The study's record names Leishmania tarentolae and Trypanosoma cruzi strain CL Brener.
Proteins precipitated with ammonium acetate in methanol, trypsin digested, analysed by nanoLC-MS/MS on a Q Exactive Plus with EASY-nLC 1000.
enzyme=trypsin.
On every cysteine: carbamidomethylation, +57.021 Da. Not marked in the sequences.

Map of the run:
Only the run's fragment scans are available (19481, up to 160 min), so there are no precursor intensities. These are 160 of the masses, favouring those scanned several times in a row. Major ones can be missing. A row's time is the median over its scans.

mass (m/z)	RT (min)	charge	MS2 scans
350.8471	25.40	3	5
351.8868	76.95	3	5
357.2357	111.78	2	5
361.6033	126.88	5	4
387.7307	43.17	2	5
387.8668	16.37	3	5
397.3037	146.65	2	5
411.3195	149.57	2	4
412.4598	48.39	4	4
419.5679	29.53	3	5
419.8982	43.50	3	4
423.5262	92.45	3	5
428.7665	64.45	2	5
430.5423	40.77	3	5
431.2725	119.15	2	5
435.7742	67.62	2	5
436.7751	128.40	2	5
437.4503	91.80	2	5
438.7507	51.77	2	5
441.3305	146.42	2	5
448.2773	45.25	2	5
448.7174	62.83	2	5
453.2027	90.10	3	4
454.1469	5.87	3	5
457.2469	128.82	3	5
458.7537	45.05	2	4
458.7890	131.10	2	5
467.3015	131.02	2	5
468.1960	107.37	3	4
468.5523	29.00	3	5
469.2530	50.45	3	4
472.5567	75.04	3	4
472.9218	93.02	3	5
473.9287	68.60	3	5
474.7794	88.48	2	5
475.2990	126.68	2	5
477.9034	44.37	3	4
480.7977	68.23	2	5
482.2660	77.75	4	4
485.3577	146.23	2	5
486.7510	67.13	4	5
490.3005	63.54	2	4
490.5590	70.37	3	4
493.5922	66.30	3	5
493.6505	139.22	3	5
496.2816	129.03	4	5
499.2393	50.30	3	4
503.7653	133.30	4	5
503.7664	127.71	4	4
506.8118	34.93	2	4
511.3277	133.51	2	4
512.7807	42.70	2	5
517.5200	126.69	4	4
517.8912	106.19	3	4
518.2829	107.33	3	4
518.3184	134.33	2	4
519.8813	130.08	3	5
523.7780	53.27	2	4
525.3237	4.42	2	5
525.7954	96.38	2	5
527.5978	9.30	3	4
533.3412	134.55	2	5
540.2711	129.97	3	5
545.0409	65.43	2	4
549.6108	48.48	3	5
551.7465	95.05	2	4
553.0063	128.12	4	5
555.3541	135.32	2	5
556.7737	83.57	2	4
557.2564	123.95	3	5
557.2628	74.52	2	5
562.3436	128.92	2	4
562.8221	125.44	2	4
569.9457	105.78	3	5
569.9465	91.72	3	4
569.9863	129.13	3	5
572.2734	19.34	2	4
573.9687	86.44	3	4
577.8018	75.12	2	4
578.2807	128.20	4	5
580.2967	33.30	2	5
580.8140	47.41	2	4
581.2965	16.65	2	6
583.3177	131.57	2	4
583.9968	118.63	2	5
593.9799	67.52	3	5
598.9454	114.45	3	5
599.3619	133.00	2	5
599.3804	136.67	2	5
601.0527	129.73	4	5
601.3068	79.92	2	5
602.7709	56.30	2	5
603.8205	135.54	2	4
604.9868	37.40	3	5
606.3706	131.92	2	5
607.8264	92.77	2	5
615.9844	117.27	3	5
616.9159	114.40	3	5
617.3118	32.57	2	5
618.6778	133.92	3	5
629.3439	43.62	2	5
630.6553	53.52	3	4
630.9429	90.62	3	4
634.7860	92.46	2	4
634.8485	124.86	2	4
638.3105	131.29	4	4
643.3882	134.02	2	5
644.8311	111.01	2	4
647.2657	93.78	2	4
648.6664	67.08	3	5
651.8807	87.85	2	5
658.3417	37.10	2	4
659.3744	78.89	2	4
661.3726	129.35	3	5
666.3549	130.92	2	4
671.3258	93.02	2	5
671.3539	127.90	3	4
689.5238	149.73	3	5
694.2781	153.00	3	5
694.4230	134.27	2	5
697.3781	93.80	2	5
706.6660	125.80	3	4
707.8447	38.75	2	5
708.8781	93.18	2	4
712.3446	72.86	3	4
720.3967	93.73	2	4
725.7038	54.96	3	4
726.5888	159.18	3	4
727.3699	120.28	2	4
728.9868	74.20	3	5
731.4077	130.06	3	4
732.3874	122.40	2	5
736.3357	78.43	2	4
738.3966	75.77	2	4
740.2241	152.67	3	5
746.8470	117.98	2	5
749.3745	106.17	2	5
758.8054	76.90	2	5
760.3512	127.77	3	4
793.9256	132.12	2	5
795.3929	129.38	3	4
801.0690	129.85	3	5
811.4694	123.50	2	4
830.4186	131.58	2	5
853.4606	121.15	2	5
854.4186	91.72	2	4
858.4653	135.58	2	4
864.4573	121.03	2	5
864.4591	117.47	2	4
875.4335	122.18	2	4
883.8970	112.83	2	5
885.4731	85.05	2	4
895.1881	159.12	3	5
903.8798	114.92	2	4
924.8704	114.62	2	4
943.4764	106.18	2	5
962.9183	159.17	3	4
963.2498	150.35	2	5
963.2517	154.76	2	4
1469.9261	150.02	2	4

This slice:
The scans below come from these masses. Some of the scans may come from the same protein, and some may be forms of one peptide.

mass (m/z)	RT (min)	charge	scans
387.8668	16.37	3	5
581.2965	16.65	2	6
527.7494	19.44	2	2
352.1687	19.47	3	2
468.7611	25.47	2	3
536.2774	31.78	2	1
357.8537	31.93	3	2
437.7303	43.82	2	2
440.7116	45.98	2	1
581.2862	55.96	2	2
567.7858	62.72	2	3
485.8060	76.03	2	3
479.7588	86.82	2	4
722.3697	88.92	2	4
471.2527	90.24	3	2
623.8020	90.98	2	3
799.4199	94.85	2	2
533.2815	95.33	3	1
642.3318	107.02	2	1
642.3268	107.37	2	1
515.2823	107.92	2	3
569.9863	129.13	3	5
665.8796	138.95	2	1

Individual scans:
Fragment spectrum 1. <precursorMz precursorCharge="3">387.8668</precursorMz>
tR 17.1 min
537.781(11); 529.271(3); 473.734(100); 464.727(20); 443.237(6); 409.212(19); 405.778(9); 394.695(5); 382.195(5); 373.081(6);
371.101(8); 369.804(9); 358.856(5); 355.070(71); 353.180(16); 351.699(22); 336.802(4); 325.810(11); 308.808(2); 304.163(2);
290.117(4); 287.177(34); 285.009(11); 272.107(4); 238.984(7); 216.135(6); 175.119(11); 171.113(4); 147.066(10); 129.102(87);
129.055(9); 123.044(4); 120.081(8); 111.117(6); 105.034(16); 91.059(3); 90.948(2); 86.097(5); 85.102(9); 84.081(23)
Assigned peaks: 84.081 immonium K-NH3, 86.097 immonium L/I, 175.119 y1, 216.135 b2, 287.177 y4^2, 304.163 y2, 351.699 y5^2, 358.856 y8^3, 382.195 parent-NH3^3, 409.212 y6^2, 443.237 y3-NH3, 464.727 y7-H2O^2, 473.734 y7^2, 529.271 y8-NH3^2, 537.781 y8^2
Candidate peptides:
1) SKEDEIRER, probability 99%
Protein: ATP-dependent DEAD/H RNA helicase (ECC02_001815, A0A7J6YGP3, Trypanosoma cruzi)

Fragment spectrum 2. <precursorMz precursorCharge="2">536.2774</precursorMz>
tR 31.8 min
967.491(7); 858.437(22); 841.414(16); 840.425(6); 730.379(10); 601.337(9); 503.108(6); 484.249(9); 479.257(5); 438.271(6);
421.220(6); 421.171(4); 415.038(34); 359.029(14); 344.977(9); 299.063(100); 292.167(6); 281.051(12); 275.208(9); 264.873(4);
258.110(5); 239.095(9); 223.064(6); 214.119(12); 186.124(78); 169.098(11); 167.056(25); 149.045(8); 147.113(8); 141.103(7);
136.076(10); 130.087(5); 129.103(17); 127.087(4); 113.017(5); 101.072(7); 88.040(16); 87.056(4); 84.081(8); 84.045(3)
Assigned peaks: 84.045 immonium E-H2O, 84.081 immonium K-NH3, 87.056 a1, 101.072 immonium Q, 129.103 y1-H2O, 130.087 y1-NH3, 136.076 immonium Y, 147.113 y1, 186.124 a2, 214.119 b2, 275.208 y2, 421.171 internal QEY, 438.271 y3, 479.257 y7^2, 601.337 y4, 730.379 y5, 840.425 y6-H2O, 841.414 y6-NH3, 858.437 y6
Candidate peptides:
1) NVQEYYKK, probability 99%
Protein: ATP-dependent DEAD/H RNA helicase (ECC02_001815, A0A7J6YGP3, Trypanosoma cruzi)

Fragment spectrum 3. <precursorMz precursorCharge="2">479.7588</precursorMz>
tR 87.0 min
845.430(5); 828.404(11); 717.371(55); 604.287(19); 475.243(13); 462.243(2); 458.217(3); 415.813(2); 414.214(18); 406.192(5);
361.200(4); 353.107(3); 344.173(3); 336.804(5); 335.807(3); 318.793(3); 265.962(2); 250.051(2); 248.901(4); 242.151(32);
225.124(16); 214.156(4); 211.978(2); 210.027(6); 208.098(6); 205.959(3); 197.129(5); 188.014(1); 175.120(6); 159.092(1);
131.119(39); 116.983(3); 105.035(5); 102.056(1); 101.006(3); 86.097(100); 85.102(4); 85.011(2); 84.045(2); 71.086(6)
Assigned peaks: 84.045 immonium E-H2O, 86.097 immonium L/I, 102.056 immonium E, 159.092 immonium W, 175.120 y1, 214.156 a2, 225.124 b2-NH3, 242.151 b2, 344.173 y2-NH3, 361.200 y2, 414.214 y6-H2O^2, 458.217 y3-NH3, 475.243 y3, 604.287 y4, 717.371 y5, 828.404 y6-NH3, 845.430 y6
Candidate peptides:
1) LQLENWR, probability 99%
Protein: ATP-dependent DEAD/H RNA helicase (ECC02_001815, A0A7J6YGP3, Trypanosoma cruzi)

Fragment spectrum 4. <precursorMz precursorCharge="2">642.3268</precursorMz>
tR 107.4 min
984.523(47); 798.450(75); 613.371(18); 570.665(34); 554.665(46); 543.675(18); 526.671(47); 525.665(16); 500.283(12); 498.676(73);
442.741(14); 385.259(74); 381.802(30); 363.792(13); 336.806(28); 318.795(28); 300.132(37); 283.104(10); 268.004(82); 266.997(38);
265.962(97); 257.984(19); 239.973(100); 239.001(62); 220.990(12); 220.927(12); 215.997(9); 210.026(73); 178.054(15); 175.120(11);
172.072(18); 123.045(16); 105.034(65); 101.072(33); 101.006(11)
Assigned peaks: 101.072 immonium Q, 172.072 b2, 175.120 y1, 283.104 b3-NH3, 300.132 b3, 385.259 y3, 500.283 y4, 613.371 y5, 798.450 y7, 984.523 y8
Candidate peptides:
1) GNQWGQLDPLR, probability 99%
Protein: ATP-dependent DEAD/H RNA helicase (ECC02_001815, A0A7J6YGP3, Trypanosoma cruzi)

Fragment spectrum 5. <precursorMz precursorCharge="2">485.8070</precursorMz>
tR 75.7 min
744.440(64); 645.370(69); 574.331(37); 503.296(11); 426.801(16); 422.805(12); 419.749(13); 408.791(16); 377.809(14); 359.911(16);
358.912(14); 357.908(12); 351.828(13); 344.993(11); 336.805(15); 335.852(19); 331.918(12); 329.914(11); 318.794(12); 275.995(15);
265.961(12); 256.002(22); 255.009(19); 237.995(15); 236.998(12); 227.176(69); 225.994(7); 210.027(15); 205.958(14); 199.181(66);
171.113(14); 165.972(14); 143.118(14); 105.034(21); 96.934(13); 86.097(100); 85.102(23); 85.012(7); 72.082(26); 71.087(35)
Assigned peaks: 72.082 immonium V, 86.097 immonium L/I, 143.118 internal VA-CO, 171.113 internal VA, 199.181 a2, 227.176 b2, 503.296 y4, 574.331 y5, 645.370 y6, 744.440 y7
Candidate peptides:
1) LLVAASQLR, probability 98%
Protein: ATP-dependent DEAD/H RNA helicase (ECC02_001815, A0A7J6YGP3, Trypanosoma cruzi)

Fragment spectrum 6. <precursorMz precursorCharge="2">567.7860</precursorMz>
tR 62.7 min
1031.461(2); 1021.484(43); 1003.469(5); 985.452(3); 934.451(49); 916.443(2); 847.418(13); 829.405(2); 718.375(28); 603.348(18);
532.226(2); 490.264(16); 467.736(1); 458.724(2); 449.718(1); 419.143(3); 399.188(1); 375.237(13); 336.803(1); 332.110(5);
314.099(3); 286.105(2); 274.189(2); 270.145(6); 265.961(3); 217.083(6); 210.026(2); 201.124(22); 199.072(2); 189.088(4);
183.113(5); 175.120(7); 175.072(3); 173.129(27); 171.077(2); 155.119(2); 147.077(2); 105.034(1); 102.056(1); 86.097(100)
Assigned peaks: 86.097 immonium L/I, 102.056 immonium E, 147.077 internal SS-CO, 173.129 a2, 175.072 internal SS, 175.120 y1, 183.113 b2-H2O, 189.088 internal SE-CO, 199.072 internal SE-H2O, 201.124 b2, 217.083 internal SE, 270.145 b3-H2O, 274.189 y2, 314.099 internal SED-H2O, 332.110 internal SED, 375.237 y3, 399.188 b4-H2O, 419.143 internal SSED, 458.724 y8-H2O^2, 490.264 y4, 532.226 b5, 603.348 y5, 718.375 y6, 829.405 y7-H2O, 847.418 y7, 916.443 y8-H2O, 934.451 y8, 1003.469 y9-H2O, 1021.484 y9
Candidate peptides:
1) ISSEDIDTVR, probability 99%
Protein: ATP-dependent DEAD/H RNA helicase (ECC02_001815, A0A7J6YGP3, Trypanosoma cruzi)

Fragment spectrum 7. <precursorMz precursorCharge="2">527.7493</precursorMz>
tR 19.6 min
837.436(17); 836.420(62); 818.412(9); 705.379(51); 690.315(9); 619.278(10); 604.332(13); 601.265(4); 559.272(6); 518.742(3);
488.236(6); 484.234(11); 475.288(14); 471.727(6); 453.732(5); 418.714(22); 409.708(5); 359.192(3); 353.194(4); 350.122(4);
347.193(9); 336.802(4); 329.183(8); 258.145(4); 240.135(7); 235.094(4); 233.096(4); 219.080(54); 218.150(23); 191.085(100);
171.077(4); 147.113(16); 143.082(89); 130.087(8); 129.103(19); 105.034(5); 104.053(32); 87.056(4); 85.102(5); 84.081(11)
Assigned peaks: 84.081 immonium K-NH3, 104.053 immonium M, 129.103 y1-H2O, 130.087 y1-NH3, 147.113 y1, 191.085 a2, 218.150 y2, 219.080 b2, 233.096 internal MT, 240.135 internal EK-H2O, 258.145 internal EK, 329.183 y3-H2O, 347.193 y3, 350.122 b3, 353.194 y6^2, 359.192 internal TEK, 409.708 y7-H2O^2, 418.714 y7^2, 475.288 y4, 484.234 y8^2, 488.236 internal TEKE, 518.742 parent-H2O^2, 604.332 y5, 705.379 y6, 818.412 y7-H2O, 836.420 y7
Candidate peptides:
1) SMMTEKEAK, probability 99%
Protein: ATP-dependent DEAD/H RNA helicase (ECC02_001815, A0A7J6YGP3, Trypanosoma cruzi)

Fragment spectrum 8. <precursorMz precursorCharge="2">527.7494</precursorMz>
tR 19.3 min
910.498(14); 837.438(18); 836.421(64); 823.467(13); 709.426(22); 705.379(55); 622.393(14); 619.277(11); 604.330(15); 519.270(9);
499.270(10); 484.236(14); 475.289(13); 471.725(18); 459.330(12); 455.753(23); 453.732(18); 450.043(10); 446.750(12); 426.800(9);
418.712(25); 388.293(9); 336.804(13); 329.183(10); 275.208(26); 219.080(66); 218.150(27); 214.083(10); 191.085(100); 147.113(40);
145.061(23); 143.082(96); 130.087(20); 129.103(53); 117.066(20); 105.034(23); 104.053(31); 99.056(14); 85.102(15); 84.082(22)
The same precursor as scan 7 and at about the same time. Shared peaks include that scan's y1, y2, y4, y5, y6, y7, y7^2 and y8^2.
Assigned peaks: 84.082 immonium K-NH3, 104.053 immonium M, 129.103 y1-H2O, 130.087 y1-NH3, 147.113 y1, 191.085 a2, 218.150 y2, 219.080 b2, 329.183 y3-H2O, 418.712 y7^2, 475.289 y4, 484.236 y8^2, 604.330 y5, 705.379 y6, 836.421 y7
Candidate peptides:
1) SMMTEKEAK, probability 99%
Protein: ATP-dependent DEAD/H RNA helicase (ECC02_001815, A0A7J6YGP3, Trypanosoma cruzi)
Probable second peptide in the scan: GSSNSYAIKK, charge 2, m/z 527.78; its peaks: 145.061 b2, 275.208 y2, 388.293 y3, 459.330 y4, 622.393 y5, 709.426 y6, 823.467 y7, 910.498 y8

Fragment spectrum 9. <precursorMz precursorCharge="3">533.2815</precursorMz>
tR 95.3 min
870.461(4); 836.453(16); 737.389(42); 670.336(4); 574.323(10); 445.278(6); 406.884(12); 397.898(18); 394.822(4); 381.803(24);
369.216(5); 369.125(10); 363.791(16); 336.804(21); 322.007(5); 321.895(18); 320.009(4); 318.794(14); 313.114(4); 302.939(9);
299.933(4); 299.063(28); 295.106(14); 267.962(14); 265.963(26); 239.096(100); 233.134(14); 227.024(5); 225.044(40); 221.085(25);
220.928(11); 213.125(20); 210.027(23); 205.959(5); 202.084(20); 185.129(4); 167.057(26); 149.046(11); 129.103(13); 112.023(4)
Assigned peaks: 129.103 y1-H2O, 202.084 b2, 670.336 y5, 870.461 y7
Candidate peptides:
1) SNVIAATATVAEWHK, probability 60%
Protein: ATP-dependent DEAD/H RNA helicase (ECC02_001815, A0A7J6YGP3, Trypanosoma cruzi), if the peptide is right

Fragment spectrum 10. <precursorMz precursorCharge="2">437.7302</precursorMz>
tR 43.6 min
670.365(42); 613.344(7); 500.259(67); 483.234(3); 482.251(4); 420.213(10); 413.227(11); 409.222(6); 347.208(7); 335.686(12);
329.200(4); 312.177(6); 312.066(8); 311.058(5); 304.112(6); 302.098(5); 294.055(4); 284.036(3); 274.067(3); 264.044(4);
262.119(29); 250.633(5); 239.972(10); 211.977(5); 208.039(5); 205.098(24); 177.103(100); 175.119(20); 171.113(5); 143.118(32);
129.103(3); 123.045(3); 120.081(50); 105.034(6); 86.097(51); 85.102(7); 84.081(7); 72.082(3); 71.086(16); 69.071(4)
Assigned peaks: 86.097 immonium L/I, 120.081 immonium F, 143.118 internal GI-CO, 171.113 internal GI, 175.119 y1, 177.103 a2, 205.098 b2, 250.633 y4^2, 262.119 b3, 312.177 y2, 335.686 y6^2, 409.222 y7^2, 413.227 y3, 482.251 y4-H2O, 483.234 y4-NH3, 500.259 y4, 613.344 y5, 670.365 y6
Candidate peptides:
1) GFGISTHR, probability 99%
Protein: ATP-dependent DEAD/H RNA helicase (ECC02_001815, A0A7J6YGP3, Trypanosoma cruzi)

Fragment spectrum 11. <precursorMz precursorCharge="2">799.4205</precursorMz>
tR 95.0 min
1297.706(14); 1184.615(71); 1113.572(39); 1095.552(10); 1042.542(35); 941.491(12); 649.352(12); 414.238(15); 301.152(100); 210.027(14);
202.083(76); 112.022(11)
Assigned peaks: 202.083 b2, 301.152 b3, 414.238 b4, 649.352 y12^2, 941.491 y8, 1042.542 y9, 1095.552 y10-H2O, 1113.572 y10, 1184.615 y11, 1297.706 y12
Candidate peptides:
1) SNVIAATATVAEWHK, probability 90%
Protein: ATP-dependent DEAD/H RNA helicase (ECC02_001815, A0A7J6YGP3, Trypanosoma cruzi)

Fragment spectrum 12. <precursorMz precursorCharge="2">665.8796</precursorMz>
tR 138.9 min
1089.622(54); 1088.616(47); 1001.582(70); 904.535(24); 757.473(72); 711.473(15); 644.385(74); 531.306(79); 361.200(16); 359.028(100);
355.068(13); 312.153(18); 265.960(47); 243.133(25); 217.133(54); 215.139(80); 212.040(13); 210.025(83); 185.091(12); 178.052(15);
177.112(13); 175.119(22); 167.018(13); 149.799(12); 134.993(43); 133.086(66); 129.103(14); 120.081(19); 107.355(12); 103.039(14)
Assigned peaks: 120.081 immonium F, 175.119 y1, 185.091 internal SP, 215.139 a2, 243.133 b2, 312.153 b3-H2O, 361.200 y2, 531.306 y4, 644.385 y5, 757.473 y6, 904.535 y7, 1001.582 y8, 1088.616 y9, 1089.622 y9 isotope
Candidate peptides:
1) EISPFLLAVWR, probability 99%
Protein: ATP-dependent DEAD/H RNA helicase (ECC02_001815, A0A7J6YGP3, Trypanosoma cruzi)

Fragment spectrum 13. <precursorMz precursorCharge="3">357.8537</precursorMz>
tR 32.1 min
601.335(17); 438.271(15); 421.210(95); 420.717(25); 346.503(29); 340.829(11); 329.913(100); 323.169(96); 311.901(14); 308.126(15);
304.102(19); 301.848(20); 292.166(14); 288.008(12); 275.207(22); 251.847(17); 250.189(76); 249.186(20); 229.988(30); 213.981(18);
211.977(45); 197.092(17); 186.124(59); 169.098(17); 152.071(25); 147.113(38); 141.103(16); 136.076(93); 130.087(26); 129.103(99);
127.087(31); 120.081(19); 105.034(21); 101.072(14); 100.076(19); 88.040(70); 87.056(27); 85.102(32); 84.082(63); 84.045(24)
The same neutral mass as scan 2, at another charge and at about the same time. The peaks in common include that scan's y1, y2, y3 and y4.
Assigned peaks: 84.045 immonium E-H2O, 84.082 immonium K-NH3, 87.056 a1, 101.072 immonium Q, 129.103 y1-H2O, 130.087 y1-NH3, 136.076 immonium Y, 147.113 y1, 186.124 a2, 197.092 b2-NH3, 275.207 y2, 420.717 y6-H2O^2, 421.210 y6-NH3^2, 438.271 y3, 601.335 y4
Candidate peptides:
1) NVQEYYKK, probability 99%
Protein: ATP-dependent DEAD/H RNA helicase (ECC02_001815, A0A7J6YGP3, Trypanosoma cruzi)

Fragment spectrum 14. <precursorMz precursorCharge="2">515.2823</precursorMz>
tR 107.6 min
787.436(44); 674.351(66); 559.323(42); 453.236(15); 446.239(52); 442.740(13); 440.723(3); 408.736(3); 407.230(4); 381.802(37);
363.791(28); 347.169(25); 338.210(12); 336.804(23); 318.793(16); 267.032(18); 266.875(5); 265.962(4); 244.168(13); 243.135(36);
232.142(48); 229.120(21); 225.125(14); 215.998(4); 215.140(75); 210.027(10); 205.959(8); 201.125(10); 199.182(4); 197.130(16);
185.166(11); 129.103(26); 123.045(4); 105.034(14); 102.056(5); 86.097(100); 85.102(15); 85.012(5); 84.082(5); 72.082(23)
Assigned peaks: 72.082 immonium V, 86.097 immonium L/I, 102.056 a1, 201.125 internal LD-CO, 215.140 a2, 225.125 b2-H2O, 229.120 internal LD, 232.142 y2, 243.135 b2, 338.210 b3-H2O, 347.169 y3, 446.239 y4, 453.236 b4-H2O, 559.323 y5, 674.351 y6, 787.436 y7
Candidate peptides:
1) ELLDIVDGR, probability 99%
Protein: ATP-dependent DEAD/H RNA helicase (ECC02_001815, A0A7J6YGP3, Trypanosoma cruzi)

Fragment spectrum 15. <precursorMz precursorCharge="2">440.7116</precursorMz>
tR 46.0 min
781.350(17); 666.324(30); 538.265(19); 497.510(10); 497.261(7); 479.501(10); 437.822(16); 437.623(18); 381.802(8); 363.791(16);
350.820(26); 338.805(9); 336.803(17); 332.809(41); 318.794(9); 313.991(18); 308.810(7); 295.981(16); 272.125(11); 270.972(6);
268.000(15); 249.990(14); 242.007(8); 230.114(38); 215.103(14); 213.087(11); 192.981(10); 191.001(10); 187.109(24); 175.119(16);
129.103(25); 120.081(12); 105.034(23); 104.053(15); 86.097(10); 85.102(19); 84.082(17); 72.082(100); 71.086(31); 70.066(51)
Assigned peaks: 72.082 immonium V, 120.081 immonium F, 175.119 y1, 187.109 a2, 215.103 b2, 272.125 b3, 538.265 y4, 666.324 y6, 781.350 y7
Candidate peptides:
1) VDGASFER, probability 99%
Protein: ATP-dependent DEAD/H RNA helicase (ECC02_001815, A0A7J6YGP3, Trypanosoma cruzi)

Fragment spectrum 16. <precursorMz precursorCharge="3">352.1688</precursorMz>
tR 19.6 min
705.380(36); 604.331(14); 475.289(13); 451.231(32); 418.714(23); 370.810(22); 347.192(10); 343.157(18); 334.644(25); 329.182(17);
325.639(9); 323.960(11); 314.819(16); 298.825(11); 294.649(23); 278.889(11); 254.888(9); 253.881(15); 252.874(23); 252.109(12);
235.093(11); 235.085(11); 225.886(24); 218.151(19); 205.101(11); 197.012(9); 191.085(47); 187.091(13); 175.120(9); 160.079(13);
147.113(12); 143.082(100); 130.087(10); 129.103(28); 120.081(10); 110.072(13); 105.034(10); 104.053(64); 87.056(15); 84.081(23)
The same neutral mass as scan 8, at another charge and at about the same time. Recurring here: that scan's y1, y2, y4, y5, y6 and y7^2.
Assigned peaks: 84.081 immonium K-NH3, 104.053 immonium M, 129.103 y1-H2O, 130.087 y1-NH3, 147.113 y1, 191.085 a2, 218.151 y2, 329.182 y3-H2O, 347.192 y3, 418.714 y7^2, 475.289 y4, 604.331 y5, 705.380 y6
Candidate peptides:
1) SMMTEKEAK, probability 99%
Protein: ATP-dependent DEAD/H RNA helicase (ECC02_001815, A0A7J6YGP3, Trypanosoma cruzi)

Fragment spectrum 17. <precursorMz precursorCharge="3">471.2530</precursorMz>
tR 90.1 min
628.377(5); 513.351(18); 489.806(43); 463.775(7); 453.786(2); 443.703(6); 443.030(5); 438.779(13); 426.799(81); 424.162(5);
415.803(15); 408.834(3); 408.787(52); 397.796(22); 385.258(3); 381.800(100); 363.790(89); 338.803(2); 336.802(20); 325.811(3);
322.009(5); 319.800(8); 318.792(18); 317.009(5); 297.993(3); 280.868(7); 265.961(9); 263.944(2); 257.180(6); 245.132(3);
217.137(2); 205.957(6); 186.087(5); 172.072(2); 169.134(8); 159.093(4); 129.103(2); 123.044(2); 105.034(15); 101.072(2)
Compared with scan 4, the neutral mass is about 128.10 Da heavier. The peaks in common include scan 4's b2. Shifted by that mass: scan 4's y3 to 513.351 (y4 here), y4 to 628.377 (y5 here).
Assigned peaks: 101.072 immonium Q, 129.103 y1-H2O, 159.093 immonium W, 172.072 b2, 257.180 y4^2, 463.775 y8^2, 513.351 y4, 628.377 y5
Candidate peptides:
1) GNQWGQLDPLRK, probability 90%
Protein: ATP-dependent DEAD/H RNA helicase (ECC02_001815, A0A7J6YGP3, Trypanosoma cruzi)

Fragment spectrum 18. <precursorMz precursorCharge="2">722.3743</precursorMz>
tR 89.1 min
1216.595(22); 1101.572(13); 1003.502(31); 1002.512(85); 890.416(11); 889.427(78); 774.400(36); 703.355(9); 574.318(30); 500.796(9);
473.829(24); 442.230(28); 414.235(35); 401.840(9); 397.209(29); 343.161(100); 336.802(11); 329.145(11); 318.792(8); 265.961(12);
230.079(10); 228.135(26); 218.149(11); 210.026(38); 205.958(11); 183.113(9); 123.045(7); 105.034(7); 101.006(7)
Assigned peaks: 218.149 y2, 228.135 b2, 230.079 internal ND, 329.145 internal NDV, 343.161 b3, 414.235 a4, 442.230 b4, 574.318 y6, 703.355 y7, 774.400 y8, 889.427 y9, 1002.512 y10, 1101.572 y11, 1216.595 y12
Candidate peptides:
1) LNDVIDAEGDAIAK, probability 90%
Protein: ATP-dependent DEAD/H RNA helicase (ECC02_001815, A0A7J6YGP3, Trypanosoma cruzi)

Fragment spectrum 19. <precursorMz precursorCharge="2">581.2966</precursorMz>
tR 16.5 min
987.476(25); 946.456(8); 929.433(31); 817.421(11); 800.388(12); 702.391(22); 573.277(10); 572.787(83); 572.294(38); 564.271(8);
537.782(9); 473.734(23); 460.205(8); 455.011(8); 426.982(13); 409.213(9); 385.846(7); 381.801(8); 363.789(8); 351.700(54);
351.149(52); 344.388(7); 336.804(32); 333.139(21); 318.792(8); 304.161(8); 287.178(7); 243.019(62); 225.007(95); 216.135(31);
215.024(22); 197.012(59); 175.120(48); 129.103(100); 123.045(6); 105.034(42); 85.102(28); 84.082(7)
The same neutral mass as scan 1, at another charge. Recurring here: that scan's b2, y1, y2, y4^2, y5^2, y6^2, y7^2 and y8^2.
Assigned peaks: 84.082 immonium K-NH3, 175.120 y1, 216.135 b2, 287.178 y4^2, 304.161 y2, 351.700 y5^2, 409.213 y6^2, 460.205 b4, 473.734 y7^2, 537.782 y8^2, 572.294 parent-H2O^2, 572.787 parent-NH3^2, 702.391 y5, 800.388 y6-NH3, 817.421 y6, 929.433 y7-NH3, 946.456 y7, 987.476 b8
Candidate peptides:
1) SKEDEIRER, probability 99%
Protein: ATP-dependent DEAD/H RNA helicase (ECC02_001815, A0A7J6YGP3, Trypanosoma cruzi)

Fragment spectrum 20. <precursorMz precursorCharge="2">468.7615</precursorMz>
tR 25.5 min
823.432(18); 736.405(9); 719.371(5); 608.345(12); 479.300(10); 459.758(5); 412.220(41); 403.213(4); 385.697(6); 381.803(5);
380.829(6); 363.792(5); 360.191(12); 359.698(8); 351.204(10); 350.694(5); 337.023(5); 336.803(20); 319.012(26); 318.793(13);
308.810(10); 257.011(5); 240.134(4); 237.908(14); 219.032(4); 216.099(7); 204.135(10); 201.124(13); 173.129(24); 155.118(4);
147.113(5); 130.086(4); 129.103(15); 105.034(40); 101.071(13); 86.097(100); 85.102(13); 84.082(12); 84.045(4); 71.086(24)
Assigned peaks: 84.045 immonium E-H2O, 84.082 immonium K-NH3, 86.097 immonium L/I, 101.071 immonium Q, 129.103 y1-H2O, 130.086 y1-NH3, 147.113 y1, 173.129 a2, 201.124 b2, 204.135 y2, 216.099 internal SQ, 351.204 y3, 359.698 y6-H2O^2, 360.191 y6-NH3^2, 403.213 y7-H2O^2, 412.220 y7^2, 459.758 parent-H2O^2, 479.300 y4, 608.345 y5, 719.371 y6-NH3, 736.405 y6, 823.432 y7
Candidate peptides:
1) LSQEKFGK, probability 99%
Protein: ATP-dependent DEAD/H RNA helicase (ECC02_001815, A0A7J6YGP3, Trypanosoma cruzi)

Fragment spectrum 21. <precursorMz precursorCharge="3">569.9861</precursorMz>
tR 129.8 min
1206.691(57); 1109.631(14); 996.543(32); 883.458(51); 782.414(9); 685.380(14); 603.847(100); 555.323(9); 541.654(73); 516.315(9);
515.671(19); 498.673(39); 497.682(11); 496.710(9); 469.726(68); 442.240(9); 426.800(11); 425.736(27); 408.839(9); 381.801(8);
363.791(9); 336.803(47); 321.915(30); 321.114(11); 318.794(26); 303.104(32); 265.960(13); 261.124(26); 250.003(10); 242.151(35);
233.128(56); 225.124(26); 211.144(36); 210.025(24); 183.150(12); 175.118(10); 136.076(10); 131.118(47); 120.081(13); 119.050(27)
Assigned peaks: 136.076 immonium Y, 175.118 y1, 225.124 b2-NH3, 242.151 b2, 442.240 y7^2, 516.315 y4, 555.323 y9^2, 603.847 y10^2, 685.380 y11^2, 782.414 y6, 883.458 y7, 996.543 y8, 1109.631 y9, 1206.691 y10
Candidate peptides:
1) LQPYPLITHELVER, probability 99%
Protein: ATP-dependent DEAD/H RNA helicase (ECC02_001815, A0A7J6YGP3, Trypanosoma cruzi)

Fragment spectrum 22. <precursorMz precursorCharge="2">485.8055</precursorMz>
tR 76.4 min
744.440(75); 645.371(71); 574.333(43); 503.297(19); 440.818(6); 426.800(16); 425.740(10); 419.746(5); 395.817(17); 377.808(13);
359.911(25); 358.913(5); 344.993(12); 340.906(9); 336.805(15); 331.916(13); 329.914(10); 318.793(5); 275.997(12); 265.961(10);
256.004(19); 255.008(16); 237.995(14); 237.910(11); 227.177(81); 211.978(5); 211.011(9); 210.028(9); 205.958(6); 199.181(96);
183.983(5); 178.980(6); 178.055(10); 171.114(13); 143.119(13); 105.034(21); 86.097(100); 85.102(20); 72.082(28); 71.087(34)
Same precursor as scan 5. The peaks in common include that scan's b2, y4, y5, y6 and y7.
Assigned peaks: 72.082 immonium V, 86.097 immonium L/I, 143.119 internal VA-CO, 171.114 internal VA, 199.181 a2, 227.177 b2, 503.297 y4, 574.333 y5, 645.371 y6, 744.440 y7
Candidate peptides:
1) LLVAASQLR, probability 98%
Protein: ATP-dependent DEAD/H RNA helicase (ECC02_001815, A0A7J6YGP3, Trypanosoma cruzi)

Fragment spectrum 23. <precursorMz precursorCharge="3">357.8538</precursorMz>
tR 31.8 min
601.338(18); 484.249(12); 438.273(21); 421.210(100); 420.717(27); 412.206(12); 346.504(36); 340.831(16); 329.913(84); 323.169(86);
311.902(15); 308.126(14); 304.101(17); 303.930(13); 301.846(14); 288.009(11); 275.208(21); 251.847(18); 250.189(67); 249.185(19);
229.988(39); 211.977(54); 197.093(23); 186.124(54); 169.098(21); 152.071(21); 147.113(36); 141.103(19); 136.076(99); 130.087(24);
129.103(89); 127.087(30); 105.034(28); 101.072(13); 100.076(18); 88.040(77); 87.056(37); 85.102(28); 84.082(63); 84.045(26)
Same precursor as scan 13 and at about the same time. Recurring here: scan 13's y1, y2, y3 and y4.
Assigned peaks: 84.045 immonium E-H2O, 84.082 immonium K-NH3, 87.056 a1, 101.072 immonium Q, 129.103 y1-H2O, 130.087 y1-NH3, 136.076 immonium Y, 147.113 y1, 186.124 a2, 197.093 b2-NH3, 275.208 y2, 420.717 y6-H2O^2, 421.210 y6-NH3^2, 438.273 y3, 601.338 y4
Candidate peptides:
1) NVQEYYKK, probability 99%
Protein: ATP-dependent DEAD/H RNA helicase (ECC02_001815, A0A7J6YGP3, Trypanosoma cruzi)

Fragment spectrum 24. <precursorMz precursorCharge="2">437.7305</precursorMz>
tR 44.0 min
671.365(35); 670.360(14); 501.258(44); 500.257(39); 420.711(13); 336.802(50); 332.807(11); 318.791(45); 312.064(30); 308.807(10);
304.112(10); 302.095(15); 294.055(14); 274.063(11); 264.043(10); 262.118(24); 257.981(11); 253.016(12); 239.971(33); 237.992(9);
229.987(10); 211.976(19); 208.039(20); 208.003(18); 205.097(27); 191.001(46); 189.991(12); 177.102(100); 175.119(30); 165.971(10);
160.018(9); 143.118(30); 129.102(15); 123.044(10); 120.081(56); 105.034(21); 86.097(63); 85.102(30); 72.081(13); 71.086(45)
Same precursor as scan 10 and at about the same time. The peaks in common include that scan's b2, b3, y1, y4 and y6.
Assigned peaks: 86.097 immonium L/I, 120.081 immonium F, 175.119 y1, 177.102 a2, 205.097 b2, 262.118 b3, 500.257 y4, 670.360 y6
Candidate peptides:
1) GFGISTHR, probability 95%
Protein: ATP-dependent DEAD/H RNA helicase (ECC02_001815, A0A7J6YGP3, Trypanosoma cruzi)

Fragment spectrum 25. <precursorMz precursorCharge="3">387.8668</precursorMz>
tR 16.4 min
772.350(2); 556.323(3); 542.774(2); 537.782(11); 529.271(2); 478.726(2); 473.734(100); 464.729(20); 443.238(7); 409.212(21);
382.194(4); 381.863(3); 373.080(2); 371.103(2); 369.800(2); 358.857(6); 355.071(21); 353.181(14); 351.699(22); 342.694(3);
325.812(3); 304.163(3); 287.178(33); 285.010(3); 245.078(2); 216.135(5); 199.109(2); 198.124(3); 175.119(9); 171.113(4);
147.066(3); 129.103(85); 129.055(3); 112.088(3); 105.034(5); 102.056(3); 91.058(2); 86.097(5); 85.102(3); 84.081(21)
Same precursor as scan 1. Shared peaks include scan 1's y1, y2, y4^2, y5^2, y6^2, y7^2, y8^2 and y8^3.
Assigned peaks: 84.081 immonium K-NH3, 86.097 immonium L/I, 102.056 immonium E, 112.088 immonium R-NH3, 175.119 y1, 198.124 b2-H2O, 199.109 b2-NH3, 216.135 b2, 245.078 internal ED, 287.178 y4^2, 304.163 y2, 342.694 y5-H2O^2, 351.699 y5^2, 358.857 y8^3, 381.863 parent-H2O^3, 382.194 parent-NH3^3, 409.212 y6^2, 443.238 y3-NH3, 464.729 y7-H2O^2, 473.734 y7^2, 529.271 y8-NH3^2, 537.782 y8^2, 556.323 y4-NH3
Candidate peptides:
1) SKEDEIRER, probability 99%
Protein: ATP-dependent DEAD/H RNA helicase (ECC02_001815, A0A7J6YGP3, Trypanosoma cruzi)

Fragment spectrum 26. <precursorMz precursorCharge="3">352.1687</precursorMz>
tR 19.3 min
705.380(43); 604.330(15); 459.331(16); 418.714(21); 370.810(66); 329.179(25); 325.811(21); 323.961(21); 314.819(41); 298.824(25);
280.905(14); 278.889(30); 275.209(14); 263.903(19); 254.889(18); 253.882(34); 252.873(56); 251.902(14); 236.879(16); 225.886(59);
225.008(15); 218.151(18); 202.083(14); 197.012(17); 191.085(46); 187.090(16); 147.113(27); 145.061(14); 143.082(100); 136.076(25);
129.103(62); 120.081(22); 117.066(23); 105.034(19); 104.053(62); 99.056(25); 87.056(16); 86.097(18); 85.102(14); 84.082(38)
Same neutral mass as scan 8, at another charge and at about the same time. The peaks in common include scan 8's y1, y2, y5, y6 and y7^2.
Assigned peaks: 84.082 immonium K-NH3, 104.053 immonium M, 129.103 y1-H2O, 147.113 y1, 191.085 a2, 218.151 y2, 329.179 y3-H2O, 418.714 y7^2, 604.330 y5, 705.380 y6
Candidate peptides:
1) SMMTEKEAK, probability 99%
Protein: ATP-dependent DEAD/H RNA helicase (ECC02_001815, A0A7J6YGP3, Trypanosoma cruzi)

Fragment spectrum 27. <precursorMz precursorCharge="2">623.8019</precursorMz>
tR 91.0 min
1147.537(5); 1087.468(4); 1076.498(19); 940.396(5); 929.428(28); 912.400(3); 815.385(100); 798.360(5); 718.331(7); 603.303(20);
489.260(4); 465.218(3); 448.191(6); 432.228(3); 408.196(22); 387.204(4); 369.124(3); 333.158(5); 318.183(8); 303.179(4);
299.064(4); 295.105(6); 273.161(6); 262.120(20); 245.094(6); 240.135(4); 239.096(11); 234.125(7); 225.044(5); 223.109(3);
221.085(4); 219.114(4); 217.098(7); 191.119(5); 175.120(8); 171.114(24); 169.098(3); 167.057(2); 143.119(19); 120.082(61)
Assigned peaks: 120.082 immonium F, 143.119 a2, 171.114 b2, 175.120 y1, 191.119 internal AF-CO, 219.114 internal AF, 234.125 internal FN-CO, 262.120 internal FN, 303.179 y2, 318.183 b3, 333.158 internal AFN, 408.196 y6^2, 432.228 b4, 465.218 y7^2, 489.260 y3, 603.303 y4, 718.331 y5, 798.360 y6-NH3, 815.385 y6, 912.400 y7-NH3, 929.428 y7, 1076.498 y8, 1147.537 y9
Candidate peptides:
1) VAFNPDNWQR, probability 99%
Protein: ATP-dependent DEAD/H RNA helicase (ECC02_001815, A0A7J6YGP3, Trypanosoma cruzi)

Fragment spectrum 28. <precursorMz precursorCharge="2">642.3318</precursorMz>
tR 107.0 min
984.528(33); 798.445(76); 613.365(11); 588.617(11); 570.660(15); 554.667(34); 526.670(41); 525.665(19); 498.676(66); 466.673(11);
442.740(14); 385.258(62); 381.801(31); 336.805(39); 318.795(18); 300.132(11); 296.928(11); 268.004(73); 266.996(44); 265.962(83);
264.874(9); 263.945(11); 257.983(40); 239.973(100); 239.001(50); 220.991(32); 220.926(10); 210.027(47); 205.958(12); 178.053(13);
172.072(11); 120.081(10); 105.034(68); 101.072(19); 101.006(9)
Same precursor as scan 4 and at about the same time. Recurring here: scan 4's b2, b3, y3, y5, y7 and y8.
Assigned peaks: 101.072 immonium Q, 172.072 b2, 300.132 b3, 385.258 y3, 613.365 y5, 798.445 y7, 984.528 y8
Candidate peptides:
1) GNQWGQLDPLR, probability 90%
Protein: ATP-dependent DEAD/H RNA helicase (ECC02_001815, A0A7J6YGP3, Trypanosoma cruzi)

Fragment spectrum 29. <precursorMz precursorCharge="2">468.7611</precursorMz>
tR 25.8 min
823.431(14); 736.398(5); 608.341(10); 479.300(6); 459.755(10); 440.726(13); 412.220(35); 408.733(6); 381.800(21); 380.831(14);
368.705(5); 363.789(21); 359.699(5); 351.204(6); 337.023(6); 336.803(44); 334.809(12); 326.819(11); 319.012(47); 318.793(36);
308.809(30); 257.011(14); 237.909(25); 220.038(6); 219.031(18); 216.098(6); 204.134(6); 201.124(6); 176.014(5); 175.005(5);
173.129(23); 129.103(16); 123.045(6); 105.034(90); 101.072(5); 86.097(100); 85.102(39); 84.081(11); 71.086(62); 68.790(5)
Same precursor as scan 20 and at about the same time. Shared peaks include that scan's b2, y2, y3, y4, y5, y6, y7 and y7^2.
Assigned peaks: 84.081 immonium K-NH3, 86.097 immonium L/I, 101.072 immonium Q, 129.103 y1-H2O, 173.129 a2, 201.124 b2, 204.134 y2, 351.204 y3, 359.699 y6-H2O^2, 368.705 y6^2, 412.220 y7^2, 459.755 parent-H2O^2, 479.300 y4, 608.341 y5, 736.398 y6, 823.431 y7
Candidate peptides:
1) LSQEKFGK, probability 99%
Protein: ATP-dependent DEAD/H RNA helicase (ECC02_001815, A0A7J6YGP3, Trypanosoma cruzi)

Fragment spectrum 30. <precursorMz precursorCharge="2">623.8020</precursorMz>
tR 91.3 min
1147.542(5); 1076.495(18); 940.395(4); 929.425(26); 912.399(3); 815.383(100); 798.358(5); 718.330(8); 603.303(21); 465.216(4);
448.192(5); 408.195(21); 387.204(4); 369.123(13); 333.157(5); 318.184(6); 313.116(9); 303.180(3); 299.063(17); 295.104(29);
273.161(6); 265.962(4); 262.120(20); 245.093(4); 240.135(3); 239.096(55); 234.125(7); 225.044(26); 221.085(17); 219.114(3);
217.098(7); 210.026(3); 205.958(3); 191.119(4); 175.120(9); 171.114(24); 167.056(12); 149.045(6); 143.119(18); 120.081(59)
The same precursor as scan 27 and at about the same time. Shared peaks include that scan's y4, y5, y6, y6^2, y7, y7^2, y8 and y9.
Assigned peaks: 120.081 immonium F, 143.119 a2, 171.114 b2, 175.120 y1, 191.119 internal AF-CO, 219.114 internal AF, 234.125 internal FN-CO, 262.120 internal FN, 303.180 y2, 318.184 b3, 333.157 internal AFN, 408.195 y6^2, 465.216 y7^2, 603.303 y4, 718.330 y5, 798.358 y6-NH3, 815.383 y6, 912.399 y7-NH3, 929.425 y7, 1076.495 y8, 1147.542 y9
Candidate peptides:
1) VAFNPDNWQR, probability 99%
Protein: ATP-dependent DEAD/H RNA helicase (ECC02_001815, A0A7J6YGP3, Trypanosoma cruzi)

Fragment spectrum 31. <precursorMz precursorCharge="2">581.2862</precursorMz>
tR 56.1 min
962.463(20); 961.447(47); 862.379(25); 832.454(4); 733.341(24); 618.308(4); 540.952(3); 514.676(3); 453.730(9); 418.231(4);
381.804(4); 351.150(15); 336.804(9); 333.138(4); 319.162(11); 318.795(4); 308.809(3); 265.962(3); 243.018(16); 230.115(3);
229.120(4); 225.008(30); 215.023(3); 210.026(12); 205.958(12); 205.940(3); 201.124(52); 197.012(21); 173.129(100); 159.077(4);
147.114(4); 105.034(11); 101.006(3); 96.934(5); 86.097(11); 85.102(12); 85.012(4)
Assigned peaks: 86.097 immonium L/I, 147.114 y1, 173.129 a2, 201.124 b2, 229.120 internal VE, 319.162 y3, 418.231 y4, 618.308 y6, 733.341 y7, 862.379 y8, 961.447 y9
Candidate peptides:
1) SIVEDEAVGDK, probability 99%
Protein: ATP-dependent DEAD/H RNA helicase (ECC02_001815, A0A7J6YGP3, Trypanosoma cruzi)

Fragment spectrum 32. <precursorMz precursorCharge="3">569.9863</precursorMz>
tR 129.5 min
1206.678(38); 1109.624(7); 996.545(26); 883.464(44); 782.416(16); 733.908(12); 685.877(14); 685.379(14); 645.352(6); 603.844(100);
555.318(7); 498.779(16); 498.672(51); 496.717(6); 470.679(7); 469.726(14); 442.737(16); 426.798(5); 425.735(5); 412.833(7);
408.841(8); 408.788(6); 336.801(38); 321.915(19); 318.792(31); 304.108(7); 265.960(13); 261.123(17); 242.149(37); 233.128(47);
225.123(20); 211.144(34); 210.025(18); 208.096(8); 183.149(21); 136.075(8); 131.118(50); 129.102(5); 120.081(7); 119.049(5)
The same precursor as scan 21 and at about the same time. The peaks in common include scan 21's y6, y7, y8, y9, y9^2, y10, y10^2 and y11^2.
Assigned peaks: 136.075 immonium Y, 183.149 internal PL-CO, 211.144 internal PL, 225.123 b2-NH3, 233.128 internal PY-CO, 242.149 b2, 261.123 internal PY, 498.779 y8^2, 555.318 y9^2, 603.844 y10^2, 645.352 y5, 685.379 y11^2, 685.877 y11^2 isotope, 733.908 y12^2, 782.416 y6, 883.464 y7, 996.545 y8, 1109.624 y9, 1206.678 y10
Candidate peptides:
1) LQPYPLITHELVER, probability 99%
Protein: ATP-dependent DEAD/H RNA helicase (ECC02_001815, A0A7J6YGP3, Trypanosoma cruzi)

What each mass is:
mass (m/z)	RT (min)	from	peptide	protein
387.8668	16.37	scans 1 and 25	SKEDEIRER	ATP-dependent DEAD/H RNA helicase (A0A7J6YGP3)
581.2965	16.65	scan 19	SKEDEIRER	ATP-dependent DEAD/H RNA helicase (A0A7J6YGP3)
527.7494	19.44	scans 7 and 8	SMMTEKEAK	ATP-dependent DEAD/H RNA helicase (A0A7J6YGP3)
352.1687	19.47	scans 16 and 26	SMMTEKEAK	ATP-dependent DEAD/H RNA helicase (A0A7J6YGP3)
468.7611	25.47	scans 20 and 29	LSQEKFGK	ATP-dependent DEAD/H RNA helicase (A0A7J6YGP3)
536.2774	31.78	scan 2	NVQEYYKK	ATP-dependent DEAD/H RNA helicase (A0A7J6YGP3)
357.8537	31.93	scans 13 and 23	NVQEYYKK	ATP-dependent DEAD/H RNA helicase (A0A7J6YGP3)
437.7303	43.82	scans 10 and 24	GFGISTHR	ATP-dependent DEAD/H RNA helicase (A0A7J6YGP3)
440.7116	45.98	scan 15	VDGASFER	ATP-dependent DEAD/H RNA helicase (A0A7J6YGP3)
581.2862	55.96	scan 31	SIVEDEAVGDK	ATP-dependent DEAD/H RNA helicase (A0A7J6YGP3)
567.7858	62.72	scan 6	ISSEDIDTVR	ATP-dependent DEAD/H RNA helicase (A0A7J6YGP3)
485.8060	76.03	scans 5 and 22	LLVAASQLR	ATP-dependent DEAD/H RNA helicase (A0A7J6YGP3)
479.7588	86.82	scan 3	LQLENWR	ATP-dependent DEAD/H RNA helicase (A0A7J6YGP3)
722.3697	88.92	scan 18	LNDVIDAEGDAIAK	ATP-dependent DEAD/H RNA helicase (A0A7J6YGP3)
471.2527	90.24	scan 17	GNQWGQLDPLRK	ATP-dependent DEAD/H RNA helicase (A0A7J6YGP3)
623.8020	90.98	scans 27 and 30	VAFNPDNWQR	ATP-dependent DEAD/H RNA helicase (A0A7J6YGP3)
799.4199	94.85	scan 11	SNVIAATATVAEWHK	ATP-dependent DEAD/H RNA helicase (A0A7J6YGP3)
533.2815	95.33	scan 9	SNVIAATATVAEWHK (uncertain)	ATP-dependent DEAD/H RNA helicase (A0A7J6YGP3), if the peptide is right
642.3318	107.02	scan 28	GNQWGQLDPLR	ATP-dependent DEAD/H RNA helicase (A0A7J6YGP3)
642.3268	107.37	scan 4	GNQWGQLDPLR	ATP-dependent DEAD/H RNA helicase (A0A7J6YGP3)
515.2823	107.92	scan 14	ELLDIVDGR	ATP-dependent DEAD/H RNA helicase (A0A7J6YGP3)
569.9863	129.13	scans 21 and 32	LQPYPLITHELVER	ATP-dependent DEAD/H RNA helicase (A0A7J6YGP3)
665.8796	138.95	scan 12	EISPFLLAVWR	ATP-dependent DEAD/H RNA helicase (A0A7J6YGP3)

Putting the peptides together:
- Scans 1, 2, 3, 4, 5, 6, 7, 8, 10, 11, 12, 13, 14, 15, 16, 17, 18, 19, 20, 21, 22, 23, 24, 25, 26, 27, 28, 29, 30, 31 and 32: 18 peptides of ATP-dependent DEAD/H RNA helicase (ECC02_001815, A0A7J6YGP3, Trypanosoma cruzi). These scans cover residues 313-323, 362-369, 468-478, 556-569, 573-580, 607-637, 701-724, 759-766, 791-799, 848-859, 896-902, 942-951 and 1021-1039 of its 2174 residues. Scan 9 may belong here too.